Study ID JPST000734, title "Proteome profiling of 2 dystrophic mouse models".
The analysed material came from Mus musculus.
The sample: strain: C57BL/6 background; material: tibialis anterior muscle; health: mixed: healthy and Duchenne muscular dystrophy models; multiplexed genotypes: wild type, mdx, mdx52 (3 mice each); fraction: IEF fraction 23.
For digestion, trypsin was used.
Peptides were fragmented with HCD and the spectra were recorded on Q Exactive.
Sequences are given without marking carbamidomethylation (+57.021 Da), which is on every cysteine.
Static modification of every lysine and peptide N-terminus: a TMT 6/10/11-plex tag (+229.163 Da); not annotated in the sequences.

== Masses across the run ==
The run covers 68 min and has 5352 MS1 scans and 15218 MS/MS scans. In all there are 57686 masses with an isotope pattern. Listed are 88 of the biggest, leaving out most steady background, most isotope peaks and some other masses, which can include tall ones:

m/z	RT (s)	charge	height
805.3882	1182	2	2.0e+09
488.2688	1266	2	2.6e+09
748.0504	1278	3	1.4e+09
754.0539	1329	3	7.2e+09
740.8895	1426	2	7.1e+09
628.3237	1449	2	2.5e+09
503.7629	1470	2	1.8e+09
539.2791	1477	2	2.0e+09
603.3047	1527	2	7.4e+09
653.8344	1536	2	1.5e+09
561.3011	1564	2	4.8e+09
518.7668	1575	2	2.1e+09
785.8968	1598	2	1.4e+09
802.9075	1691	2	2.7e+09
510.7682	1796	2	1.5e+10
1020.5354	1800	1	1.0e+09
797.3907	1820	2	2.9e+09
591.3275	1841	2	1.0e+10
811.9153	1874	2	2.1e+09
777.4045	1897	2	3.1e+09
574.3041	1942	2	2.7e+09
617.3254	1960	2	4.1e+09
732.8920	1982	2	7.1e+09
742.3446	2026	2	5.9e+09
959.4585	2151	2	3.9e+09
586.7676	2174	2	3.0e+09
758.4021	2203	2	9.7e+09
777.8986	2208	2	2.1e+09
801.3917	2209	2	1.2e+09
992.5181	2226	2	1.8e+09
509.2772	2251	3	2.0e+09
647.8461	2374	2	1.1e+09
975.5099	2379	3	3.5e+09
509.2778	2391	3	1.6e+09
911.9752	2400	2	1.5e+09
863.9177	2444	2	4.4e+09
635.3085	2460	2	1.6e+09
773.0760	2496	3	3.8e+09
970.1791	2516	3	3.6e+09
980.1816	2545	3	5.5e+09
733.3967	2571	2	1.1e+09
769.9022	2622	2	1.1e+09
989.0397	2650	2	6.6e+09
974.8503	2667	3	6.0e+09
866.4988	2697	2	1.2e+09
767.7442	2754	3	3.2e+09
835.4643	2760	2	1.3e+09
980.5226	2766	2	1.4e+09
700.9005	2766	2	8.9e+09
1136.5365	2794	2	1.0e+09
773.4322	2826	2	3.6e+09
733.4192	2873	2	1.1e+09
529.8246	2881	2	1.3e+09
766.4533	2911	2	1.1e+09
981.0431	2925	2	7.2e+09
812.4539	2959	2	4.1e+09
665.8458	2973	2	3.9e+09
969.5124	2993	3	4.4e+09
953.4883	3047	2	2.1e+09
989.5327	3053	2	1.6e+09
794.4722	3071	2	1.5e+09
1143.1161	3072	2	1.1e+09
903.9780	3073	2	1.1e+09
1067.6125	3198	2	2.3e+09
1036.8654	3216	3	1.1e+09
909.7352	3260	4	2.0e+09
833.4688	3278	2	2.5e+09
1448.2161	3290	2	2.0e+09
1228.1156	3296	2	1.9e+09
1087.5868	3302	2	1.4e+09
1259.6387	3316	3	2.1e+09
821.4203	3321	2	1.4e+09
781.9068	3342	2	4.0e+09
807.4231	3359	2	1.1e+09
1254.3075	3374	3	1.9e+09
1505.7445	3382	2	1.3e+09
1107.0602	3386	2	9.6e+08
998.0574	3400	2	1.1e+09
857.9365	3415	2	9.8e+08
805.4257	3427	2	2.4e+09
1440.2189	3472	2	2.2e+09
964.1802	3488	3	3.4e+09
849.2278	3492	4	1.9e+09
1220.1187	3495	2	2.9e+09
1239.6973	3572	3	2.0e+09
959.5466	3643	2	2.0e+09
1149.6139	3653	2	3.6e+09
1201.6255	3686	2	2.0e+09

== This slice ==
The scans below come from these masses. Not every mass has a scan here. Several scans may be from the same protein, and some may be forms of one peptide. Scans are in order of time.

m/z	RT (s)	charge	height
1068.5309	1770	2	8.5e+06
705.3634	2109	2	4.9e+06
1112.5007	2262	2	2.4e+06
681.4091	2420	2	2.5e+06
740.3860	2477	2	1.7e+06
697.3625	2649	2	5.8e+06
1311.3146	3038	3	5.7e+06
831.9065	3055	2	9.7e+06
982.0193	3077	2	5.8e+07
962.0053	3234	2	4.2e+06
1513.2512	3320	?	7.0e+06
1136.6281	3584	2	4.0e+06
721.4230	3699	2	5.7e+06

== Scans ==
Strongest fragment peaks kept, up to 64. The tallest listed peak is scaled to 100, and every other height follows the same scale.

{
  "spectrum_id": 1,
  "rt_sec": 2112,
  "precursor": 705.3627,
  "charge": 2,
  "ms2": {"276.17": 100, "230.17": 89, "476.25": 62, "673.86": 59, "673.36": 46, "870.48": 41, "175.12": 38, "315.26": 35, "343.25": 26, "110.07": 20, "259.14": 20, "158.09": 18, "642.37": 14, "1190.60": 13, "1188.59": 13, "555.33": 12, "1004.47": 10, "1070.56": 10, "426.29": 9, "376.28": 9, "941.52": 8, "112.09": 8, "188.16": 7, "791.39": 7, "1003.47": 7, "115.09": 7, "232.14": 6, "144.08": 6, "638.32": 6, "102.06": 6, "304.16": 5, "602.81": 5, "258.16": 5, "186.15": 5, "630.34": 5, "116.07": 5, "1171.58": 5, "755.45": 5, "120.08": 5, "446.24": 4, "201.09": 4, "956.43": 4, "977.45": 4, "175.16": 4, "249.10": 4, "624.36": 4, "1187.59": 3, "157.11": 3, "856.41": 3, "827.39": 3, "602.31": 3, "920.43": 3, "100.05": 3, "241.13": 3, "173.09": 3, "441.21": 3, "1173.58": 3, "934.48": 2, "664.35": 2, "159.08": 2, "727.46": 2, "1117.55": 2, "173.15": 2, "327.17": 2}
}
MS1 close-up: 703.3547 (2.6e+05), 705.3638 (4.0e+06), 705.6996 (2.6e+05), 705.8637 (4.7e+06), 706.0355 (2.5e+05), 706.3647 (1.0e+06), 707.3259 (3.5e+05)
Best hit: LM[+15.9949]ESLDAETR (prob. 99%)
Source protein: Mitochondrial intermediate peptidase (Mipep, A6H611)
Peak annotations:
mz,ion
102.06,immonium E
112.09,immonium R-NH3
157.11,y1-H2O
158.09,y1-NH3
175.12,y1
230.17,whole tag
258.16,y2-H2O
259.14,y2-NH3
276.17,y2
315.26,a1
343.25,b1
426.29,b2-CH4SO
476.25,y4
555.33,b3-CH4SO
642.37,b4-CH4SO
673.36,precursor-CH4SO 2+
673.86,precursor-CH4SO 2+ 13C
755.45,b5-CH4SO
791.39,y7
870.48,b6-CH4SO
920.43,y8
934.48,b6
941.52,b7-CH4SO
1003.47,y9-CH4SO
1070.56,b8-CH4SO

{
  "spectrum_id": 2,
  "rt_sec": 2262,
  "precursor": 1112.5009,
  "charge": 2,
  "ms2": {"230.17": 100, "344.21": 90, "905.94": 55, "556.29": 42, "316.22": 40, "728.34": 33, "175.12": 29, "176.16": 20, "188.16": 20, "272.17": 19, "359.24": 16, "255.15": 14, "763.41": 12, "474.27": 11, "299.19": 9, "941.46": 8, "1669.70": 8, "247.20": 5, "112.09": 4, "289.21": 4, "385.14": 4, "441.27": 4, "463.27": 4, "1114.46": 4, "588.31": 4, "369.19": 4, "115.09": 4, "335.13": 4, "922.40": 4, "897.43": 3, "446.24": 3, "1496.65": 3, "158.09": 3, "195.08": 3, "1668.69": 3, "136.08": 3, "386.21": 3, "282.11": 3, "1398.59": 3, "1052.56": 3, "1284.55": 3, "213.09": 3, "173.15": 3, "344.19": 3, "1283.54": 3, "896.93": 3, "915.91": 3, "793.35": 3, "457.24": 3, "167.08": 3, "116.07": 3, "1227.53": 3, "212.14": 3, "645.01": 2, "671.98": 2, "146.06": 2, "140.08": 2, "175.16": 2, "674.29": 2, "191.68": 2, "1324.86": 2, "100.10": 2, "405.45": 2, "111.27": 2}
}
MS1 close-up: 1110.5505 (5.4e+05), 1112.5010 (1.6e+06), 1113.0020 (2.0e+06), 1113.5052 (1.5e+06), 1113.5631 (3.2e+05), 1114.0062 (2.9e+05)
Best hit: NPDGDVNGPW[+31.9898]CYTTNPR (prob. 85%)
Source protein: Plasminogen (Plg, P20918)
Peak annotations:
mz,ion
112.09,immonium R-NH3
136.08,immonium Y
158.09,y1-NH3
175.12,y1
213.09,internal PD
230.17,whole tag
255.15,y2-NH3
272.17,y2
316.22,a1
344.21,b1
369.19,y3-NH3
385.14,internal PDGD
386.21,y3
441.27,b2
556.29,b3
588.31,y5
728.34,b5
941.46,b7
1283.54,y10
1284.55,y10 13C
1496.65,y12
1668.69,y14

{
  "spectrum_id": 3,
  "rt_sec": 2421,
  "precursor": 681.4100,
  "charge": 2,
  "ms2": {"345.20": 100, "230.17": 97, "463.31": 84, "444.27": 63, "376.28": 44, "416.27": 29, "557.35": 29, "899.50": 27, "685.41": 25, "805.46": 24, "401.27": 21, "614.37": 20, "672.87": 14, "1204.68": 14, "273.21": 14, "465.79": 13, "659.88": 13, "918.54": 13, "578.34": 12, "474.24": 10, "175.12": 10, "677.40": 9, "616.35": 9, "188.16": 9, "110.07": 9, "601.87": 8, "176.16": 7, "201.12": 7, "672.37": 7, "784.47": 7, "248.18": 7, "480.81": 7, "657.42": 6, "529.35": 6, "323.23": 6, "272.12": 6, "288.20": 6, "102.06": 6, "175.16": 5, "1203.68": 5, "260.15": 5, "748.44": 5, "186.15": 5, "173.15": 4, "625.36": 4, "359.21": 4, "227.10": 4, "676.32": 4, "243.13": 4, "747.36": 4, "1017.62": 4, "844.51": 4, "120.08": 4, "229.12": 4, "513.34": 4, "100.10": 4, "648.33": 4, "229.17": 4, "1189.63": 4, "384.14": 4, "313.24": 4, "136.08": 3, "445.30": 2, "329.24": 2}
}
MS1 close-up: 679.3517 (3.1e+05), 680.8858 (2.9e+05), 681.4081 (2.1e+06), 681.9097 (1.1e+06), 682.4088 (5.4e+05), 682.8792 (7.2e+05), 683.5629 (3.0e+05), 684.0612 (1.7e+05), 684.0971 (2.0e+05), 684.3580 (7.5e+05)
Best hit: DVIGAVDSK (prob. 99%)
Source protein: A-kinase anchor protein 13 (Akap13, E9Q394)
Peak annotations:
mz,ion
230.17,whole tag
345.20,b1
376.28,y1
416.27,a2
444.27,b2
445.30,y2-H2O
463.31,y2
529.35,a3
557.35,b3
578.34,y3
614.37,b4
657.42,a5
677.40,y4
685.41,b5
748.44,y5
784.47,b6
805.46,y6
899.50,b7
918.54,y7
1017.62,y8

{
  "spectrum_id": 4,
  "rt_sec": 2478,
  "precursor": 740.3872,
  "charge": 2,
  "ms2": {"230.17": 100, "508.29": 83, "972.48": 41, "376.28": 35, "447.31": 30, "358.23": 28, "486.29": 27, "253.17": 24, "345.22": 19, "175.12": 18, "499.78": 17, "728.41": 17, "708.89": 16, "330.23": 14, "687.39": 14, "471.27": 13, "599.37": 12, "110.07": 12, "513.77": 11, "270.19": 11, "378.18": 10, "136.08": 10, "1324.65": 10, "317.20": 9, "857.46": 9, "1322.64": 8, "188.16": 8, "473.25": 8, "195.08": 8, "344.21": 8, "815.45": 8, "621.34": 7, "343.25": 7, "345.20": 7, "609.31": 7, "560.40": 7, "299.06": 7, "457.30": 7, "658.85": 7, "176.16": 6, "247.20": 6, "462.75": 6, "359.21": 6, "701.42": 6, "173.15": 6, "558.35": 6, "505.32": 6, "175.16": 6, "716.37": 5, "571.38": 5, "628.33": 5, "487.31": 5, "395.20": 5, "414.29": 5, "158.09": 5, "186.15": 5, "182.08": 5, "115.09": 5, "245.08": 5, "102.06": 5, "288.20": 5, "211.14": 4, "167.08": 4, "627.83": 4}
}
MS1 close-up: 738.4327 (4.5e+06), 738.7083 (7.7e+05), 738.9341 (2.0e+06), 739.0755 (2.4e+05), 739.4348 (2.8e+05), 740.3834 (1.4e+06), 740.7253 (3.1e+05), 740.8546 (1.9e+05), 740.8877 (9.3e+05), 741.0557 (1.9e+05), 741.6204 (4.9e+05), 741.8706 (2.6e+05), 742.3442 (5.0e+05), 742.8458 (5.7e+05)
Best hit: QQLEEDLRGY (prob. 99%)
Source protein: Voltage-dependent L-type calcium channel subunit alpha-1S (Cacna1s, Q02789)
Peak annotations:
mz,ion
102.06,immonium E
136.08,immonium Y
182.08,y1
230.17,whole tag
330.23,a1
358.23,b1
378.18,y3-NH3
395.20,y3
486.29,b2
508.29,y4
571.38,a3
599.37,b3
621.34,b8 2+
728.41,b4
857.46,b5
972.48,b6

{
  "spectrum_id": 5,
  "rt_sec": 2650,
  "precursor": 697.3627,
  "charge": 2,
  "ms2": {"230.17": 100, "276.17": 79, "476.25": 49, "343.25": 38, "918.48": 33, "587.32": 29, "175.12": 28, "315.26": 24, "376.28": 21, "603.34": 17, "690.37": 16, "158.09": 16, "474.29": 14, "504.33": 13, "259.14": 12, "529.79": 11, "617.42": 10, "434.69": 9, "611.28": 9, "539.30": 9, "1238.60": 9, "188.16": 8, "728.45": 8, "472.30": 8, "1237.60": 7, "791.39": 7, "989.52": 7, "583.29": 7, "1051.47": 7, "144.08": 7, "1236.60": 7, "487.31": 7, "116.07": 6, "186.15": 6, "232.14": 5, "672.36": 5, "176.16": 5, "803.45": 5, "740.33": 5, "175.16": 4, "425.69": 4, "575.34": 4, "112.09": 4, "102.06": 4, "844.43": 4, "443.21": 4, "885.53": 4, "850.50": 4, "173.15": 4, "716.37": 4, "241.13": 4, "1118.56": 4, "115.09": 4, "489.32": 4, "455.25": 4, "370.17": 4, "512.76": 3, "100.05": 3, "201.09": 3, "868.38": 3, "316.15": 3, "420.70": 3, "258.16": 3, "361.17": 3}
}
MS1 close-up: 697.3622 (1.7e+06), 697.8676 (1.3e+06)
Relative to scan 1, this peptide measures about 16.00 Da lighter. Recurring here: that scan's b1, y1, y2, y4 and y7. Moved by the same mass: that scan's b6 to 918.48.
Best hit: LMESLDAETR (prob. 99%)
Source protein: Mitochondrial intermediate peptidase (Mipep, A6H611)
Peak annotations:
mz,ion
102.06,immonium E
112.09,immonium R-NH3
158.09,y1-NH3
175.12,y1
201.09,internal AE
230.17,whole tag
258.16,y2-H2O
259.14,y2-NH3
276.17,y2
315.26,a1
316.15,internal SLD
343.25,b1
474.29,b2
476.25,y4
575.34,a3
603.34,b3
672.36,b4-H2O
690.37,b4
791.39,y7
803.45,b5
918.48,b6
989.52,b7
1051.47,y9
1118.56,b8

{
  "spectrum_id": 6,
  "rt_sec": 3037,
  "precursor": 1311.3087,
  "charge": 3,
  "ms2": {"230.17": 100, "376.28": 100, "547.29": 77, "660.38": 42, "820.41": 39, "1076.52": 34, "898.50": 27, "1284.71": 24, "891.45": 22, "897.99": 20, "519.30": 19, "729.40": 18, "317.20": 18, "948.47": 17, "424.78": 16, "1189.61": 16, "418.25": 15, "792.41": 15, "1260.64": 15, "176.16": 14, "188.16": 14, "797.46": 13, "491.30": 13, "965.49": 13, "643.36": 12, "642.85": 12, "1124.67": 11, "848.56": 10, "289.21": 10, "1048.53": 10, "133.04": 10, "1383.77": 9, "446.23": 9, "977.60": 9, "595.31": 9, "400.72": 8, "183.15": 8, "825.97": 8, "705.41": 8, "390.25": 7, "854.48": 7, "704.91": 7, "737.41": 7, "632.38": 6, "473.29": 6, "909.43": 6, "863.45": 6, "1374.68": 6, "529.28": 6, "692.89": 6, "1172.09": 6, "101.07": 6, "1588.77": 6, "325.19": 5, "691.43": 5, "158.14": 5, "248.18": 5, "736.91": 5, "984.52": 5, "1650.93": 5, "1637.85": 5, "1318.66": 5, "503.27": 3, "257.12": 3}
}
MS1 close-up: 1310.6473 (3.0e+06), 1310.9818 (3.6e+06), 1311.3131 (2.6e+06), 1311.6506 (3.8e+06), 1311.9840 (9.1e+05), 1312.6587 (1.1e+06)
Best hit: STELCAGQLAGGVDSCQ[+0.9840]GDSGGPLVCFEKDK selected as M+1 (prob. 80%); STELCAGQLAGGVDSCQGDSGGPLVCFEKDK selected as M+2 (prob. 10%)
The 1 Da shift has two readings: isotope or deamidation.
Source protein: Plasminogen (Plg, P20918)
Peak annotations (best match):
mz,ion
101.07,immonium Q
133.04,immonium C(cam)
230.17,whole tag
257.12,internal AGQ
289.21,a1
317.20,b1
325.19,internal GGPL
376.28,y1
390.25,a2
418.25,b2
424.78,y3 2+
473.29,y2-H2O
491.30,y2
519.30,a3
529.28,b3-H2O
547.29,b3
632.38,a4
642.85,y6 2+
643.36,y6 2+ 13C
660.38,b4
792.41,a5
797.46,y9 2+
820.41,b5
825.97,y10 2+
848.56,y3
854.48,y11 2+
863.45,a6
891.45,b6
897.99,y12 2+
898.50,y12 2+ 13C
948.47,b7
977.60,y4
1048.53,a8
1076.52,b8
1124.67,y5
1189.61,b9
1260.64,b10
1284.71,y6
1374.68,b12
1383.77,y7
1588.77,b14
1650.93,y10

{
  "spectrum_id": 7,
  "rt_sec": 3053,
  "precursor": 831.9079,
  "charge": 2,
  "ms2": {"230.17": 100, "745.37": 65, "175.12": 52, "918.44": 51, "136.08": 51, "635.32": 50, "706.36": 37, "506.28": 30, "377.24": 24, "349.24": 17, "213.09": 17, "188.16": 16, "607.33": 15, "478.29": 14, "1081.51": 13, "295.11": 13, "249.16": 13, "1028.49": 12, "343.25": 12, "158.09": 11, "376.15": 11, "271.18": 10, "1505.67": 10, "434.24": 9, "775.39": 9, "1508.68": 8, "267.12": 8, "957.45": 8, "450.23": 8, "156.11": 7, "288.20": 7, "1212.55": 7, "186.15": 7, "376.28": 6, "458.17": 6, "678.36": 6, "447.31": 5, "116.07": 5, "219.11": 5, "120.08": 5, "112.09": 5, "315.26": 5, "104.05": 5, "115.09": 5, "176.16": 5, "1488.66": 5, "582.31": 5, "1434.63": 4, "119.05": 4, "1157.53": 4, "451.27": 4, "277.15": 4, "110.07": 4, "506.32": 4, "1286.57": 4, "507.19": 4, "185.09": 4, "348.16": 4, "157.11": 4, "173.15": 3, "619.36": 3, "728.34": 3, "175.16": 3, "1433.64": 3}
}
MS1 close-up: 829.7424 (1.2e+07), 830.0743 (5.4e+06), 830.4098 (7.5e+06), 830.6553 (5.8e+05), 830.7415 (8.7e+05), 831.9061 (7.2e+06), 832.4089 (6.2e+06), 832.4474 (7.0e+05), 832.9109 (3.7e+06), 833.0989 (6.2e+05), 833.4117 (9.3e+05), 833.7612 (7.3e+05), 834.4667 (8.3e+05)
Best hit: FEEAPDYMYLR (prob. 99%)
Source protein: Casein kinase I isoform alpha (Csnk1a1, Q8BK63)
Peak annotations:
mz,ion
104.05,immonium M
112.09,immonium R-NH3
120.08,immonium F
136.08,immonium Y
157.11,y1-H2O
158.09,y1-NH3
175.12,y1
185.09,internal PD-CO
213.09,internal PD
230.17,whole tag
249.16,internal YL-CO
267.12,internal YM-CO
271.18,y2-NH3
277.15,internal YL
288.20,y2
295.11,internal YM
349.24,a1
376.15,internal PDY
377.24,b1
434.24,y3-NH3
451.27,y3
458.17,internal YMY
478.29,a2
506.28,b2
507.19,internal PDYM
582.31,y4
607.33,a3
635.32,b3
678.36,a4
706.36,b4
728.34,y5-NH3
745.37,y5
918.44,b6
957.45,y7
1028.49,y8
1081.51,b7
1157.53,y9
1212.55,b8
1286.57,y10

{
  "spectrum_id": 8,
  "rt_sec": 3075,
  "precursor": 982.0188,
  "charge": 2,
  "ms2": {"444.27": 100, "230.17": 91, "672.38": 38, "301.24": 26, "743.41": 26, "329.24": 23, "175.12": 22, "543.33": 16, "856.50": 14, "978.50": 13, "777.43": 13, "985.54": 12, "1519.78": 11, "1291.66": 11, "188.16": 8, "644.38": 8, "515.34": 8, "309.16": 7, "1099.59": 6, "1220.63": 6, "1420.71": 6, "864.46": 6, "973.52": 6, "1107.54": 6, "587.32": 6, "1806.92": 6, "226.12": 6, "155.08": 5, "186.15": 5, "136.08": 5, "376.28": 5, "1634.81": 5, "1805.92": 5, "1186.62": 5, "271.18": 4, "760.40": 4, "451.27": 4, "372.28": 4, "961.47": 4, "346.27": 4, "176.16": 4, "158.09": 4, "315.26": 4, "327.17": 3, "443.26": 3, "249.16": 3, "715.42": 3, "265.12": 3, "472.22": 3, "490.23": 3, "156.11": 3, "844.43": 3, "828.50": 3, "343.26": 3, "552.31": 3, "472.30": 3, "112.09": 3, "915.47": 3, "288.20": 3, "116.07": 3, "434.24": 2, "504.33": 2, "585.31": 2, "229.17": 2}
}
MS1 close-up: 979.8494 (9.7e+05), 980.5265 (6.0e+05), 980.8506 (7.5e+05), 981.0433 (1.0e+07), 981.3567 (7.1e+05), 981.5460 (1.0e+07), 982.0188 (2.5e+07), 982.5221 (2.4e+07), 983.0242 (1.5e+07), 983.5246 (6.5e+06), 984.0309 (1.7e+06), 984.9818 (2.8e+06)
Best hit: VDVEALENSPGATYIR (prob. 99%)
Source protein: Signal recognition particle subunit SRP72 (Srp72, F8VQC1)
Peak annotations:
mz,ion
112.09,immonium R-NH3
136.08,immonium Y
155.08,internal PG
158.09,y1-NH3
175.12,y1
226.12,internal PGA
230.17,whole tag
265.12,internal TY
271.18,y2-NH3
288.20,y2
301.24,a1
327.17,internal PGAT
329.24,b1
434.24,y3-NH3
444.27,b2
451.27,y3
490.23,internal PGATY
515.34,a3
543.33,b3
552.31,y4
644.38,a4
672.38,b4
715.42,a5
743.41,b5
777.43,y7
828.50,a6
856.50,b6
864.46,y8
961.47,y9-NH3
973.52,precursor-NH3 2+
978.50,y9
985.54,b7
1099.59,b8
1107.54,y10
1186.62,b9
1220.63,y11
1291.66,y12
1420.71,y13
1519.78,y14
1634.81,y15

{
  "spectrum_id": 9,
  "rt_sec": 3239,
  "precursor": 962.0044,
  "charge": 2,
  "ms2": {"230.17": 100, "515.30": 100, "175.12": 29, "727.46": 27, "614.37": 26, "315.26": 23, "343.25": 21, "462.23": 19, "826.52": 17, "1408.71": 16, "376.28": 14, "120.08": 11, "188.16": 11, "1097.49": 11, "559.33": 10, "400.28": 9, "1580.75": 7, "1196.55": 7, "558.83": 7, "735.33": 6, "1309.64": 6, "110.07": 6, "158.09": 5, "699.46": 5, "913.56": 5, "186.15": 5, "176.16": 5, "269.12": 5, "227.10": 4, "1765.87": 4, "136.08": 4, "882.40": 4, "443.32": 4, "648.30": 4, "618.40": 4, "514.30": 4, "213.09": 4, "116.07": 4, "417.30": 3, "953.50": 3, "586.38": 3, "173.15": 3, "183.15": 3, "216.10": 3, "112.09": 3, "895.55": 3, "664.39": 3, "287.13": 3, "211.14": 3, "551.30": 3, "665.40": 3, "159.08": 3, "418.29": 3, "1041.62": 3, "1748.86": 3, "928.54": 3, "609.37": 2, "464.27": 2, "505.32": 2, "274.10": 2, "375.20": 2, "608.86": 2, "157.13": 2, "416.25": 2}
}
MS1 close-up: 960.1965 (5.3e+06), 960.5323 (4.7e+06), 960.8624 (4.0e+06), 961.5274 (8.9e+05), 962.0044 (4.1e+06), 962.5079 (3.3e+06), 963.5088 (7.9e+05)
Best hit: IGDVLVSQFSGESAER (prob. 99%)
Source protein: A-kinase anchor protein 13 (Akap13, E9Q394)
Peak annotations:
mz,ion
112.09,immonium R-NH3
120.08,immonium F
158.09,y1-NH3
159.08,internal SA
175.12,y1
216.10,internal SQ
230.17,whole tag
274.10,internal SGE
287.13,y2-NH3
315.26,a1
343.25,b1
375.20,y3
400.28,b2
462.23,y4
515.30,b3
586.38,a4
614.37,b4
648.30,y6
699.46,a5
727.46,b5
735.33,y7
826.52,b6
882.40,y8
895.55,b7-H2O
913.56,b7
953.50,precursor-NH3 2+
1041.62,b8
1097.49,y10
1196.55,y11
1309.64,y12
1408.71,y13
1580.75,y15

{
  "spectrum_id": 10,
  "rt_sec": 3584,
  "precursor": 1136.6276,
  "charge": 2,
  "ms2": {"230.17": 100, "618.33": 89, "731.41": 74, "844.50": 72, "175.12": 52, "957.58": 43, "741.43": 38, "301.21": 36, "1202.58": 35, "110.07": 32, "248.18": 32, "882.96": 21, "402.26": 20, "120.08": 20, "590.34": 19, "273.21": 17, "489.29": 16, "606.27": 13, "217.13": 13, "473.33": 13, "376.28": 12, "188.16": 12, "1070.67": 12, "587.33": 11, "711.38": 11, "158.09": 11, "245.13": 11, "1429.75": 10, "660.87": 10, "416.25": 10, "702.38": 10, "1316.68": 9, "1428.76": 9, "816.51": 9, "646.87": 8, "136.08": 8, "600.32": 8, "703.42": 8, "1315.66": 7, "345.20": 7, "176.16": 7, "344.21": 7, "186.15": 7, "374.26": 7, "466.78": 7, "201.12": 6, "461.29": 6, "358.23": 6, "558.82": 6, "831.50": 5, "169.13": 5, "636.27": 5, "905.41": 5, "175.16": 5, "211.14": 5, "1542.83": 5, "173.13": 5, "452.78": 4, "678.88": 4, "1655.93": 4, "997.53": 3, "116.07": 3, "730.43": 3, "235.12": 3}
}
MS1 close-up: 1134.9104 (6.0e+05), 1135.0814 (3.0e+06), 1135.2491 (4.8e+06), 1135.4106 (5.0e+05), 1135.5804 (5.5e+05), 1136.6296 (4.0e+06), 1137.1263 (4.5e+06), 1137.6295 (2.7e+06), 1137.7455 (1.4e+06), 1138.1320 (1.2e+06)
Best hit: ATSELILLPVTGLECVGDR (prob. 99%)
Source protein: tRNA (34-2'-O)-methyltransferase regulator WDR6 (Wdr6, Q99ME2)
Peak annotations:
mz,ion
158.09,y1-NH3
173.13,internal VT-CO
175.12,y1
201.12,internal VT
211.14,internal LP
230.17,whole tag
273.21,a1
301.21,b1
374.26,a2
402.26,b2
461.29,a3
489.29,b3
590.34,a4
600.32,b4-H2O
606.27,y5
618.33,b4
703.42,a5
731.41,b5
816.51,a6
844.50,b6
905.41,y8
957.58,b7
1070.67,b8
1202.58,y11
1315.66,y12
1428.76,y13
1429.75,y13 13C

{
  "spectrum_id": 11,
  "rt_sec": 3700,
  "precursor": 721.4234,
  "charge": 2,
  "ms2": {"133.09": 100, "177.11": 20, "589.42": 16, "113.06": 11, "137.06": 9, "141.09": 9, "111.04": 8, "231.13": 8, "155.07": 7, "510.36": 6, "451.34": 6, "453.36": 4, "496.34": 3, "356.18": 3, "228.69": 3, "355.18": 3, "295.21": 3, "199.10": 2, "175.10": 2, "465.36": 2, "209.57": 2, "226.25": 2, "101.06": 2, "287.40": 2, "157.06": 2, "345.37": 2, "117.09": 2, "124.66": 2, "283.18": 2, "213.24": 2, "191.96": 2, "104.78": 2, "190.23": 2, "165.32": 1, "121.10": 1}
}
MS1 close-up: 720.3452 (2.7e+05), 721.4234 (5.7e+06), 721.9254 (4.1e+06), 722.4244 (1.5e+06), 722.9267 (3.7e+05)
Best hit: unassigned

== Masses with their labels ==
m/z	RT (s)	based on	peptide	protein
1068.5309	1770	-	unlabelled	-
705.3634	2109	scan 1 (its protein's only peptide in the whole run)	LM[+15.9949]ESLDAETR	Mipep (rests on one peptide)
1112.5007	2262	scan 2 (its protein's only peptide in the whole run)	NPDGDVNGPW[+31.9898]CYTTNPR	Plg (rests on one peptide)
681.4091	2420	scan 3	DVIGAVDSK	Akap13
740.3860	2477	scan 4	QQLEEDLRGY	Cacna1s
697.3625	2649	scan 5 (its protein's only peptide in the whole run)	LMESLDAETR	Mipep (rests on one peptide)
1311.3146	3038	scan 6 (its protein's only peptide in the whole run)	STELCAGQLAGGVDSCQ[+0.9840]GDSGGPLVCFEKDK selected as M+1 (uncertain)	Plg (rests on one peptide)
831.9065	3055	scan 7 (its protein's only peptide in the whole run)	FEEAPDYMYLR	Csnk1a1 (rests on one peptide)
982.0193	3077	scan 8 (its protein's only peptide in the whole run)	VDVEALENSPGATYIR	Srp72 (rests on one peptide)
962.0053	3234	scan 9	IGDVLVSQFSGESAER	Akap13
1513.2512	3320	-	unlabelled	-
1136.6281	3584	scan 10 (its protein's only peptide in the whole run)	ATSELILLPVTGLECVGDR	Wdr6 (rests on one peptide)
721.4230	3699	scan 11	unlabelled	-

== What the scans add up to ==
- Scans 2 and 6: 2 peptides of Plasminogen (Plg, P20918). These scans cover residues 533-549 and 743-773 of its 812 residues.
- Scans 3 and 9: 2 peptides of A-kinase anchor protein 13 (Akap13, E9Q394). These scans cover residues 2040-2055 and 2146-2154 of its 2776 residues.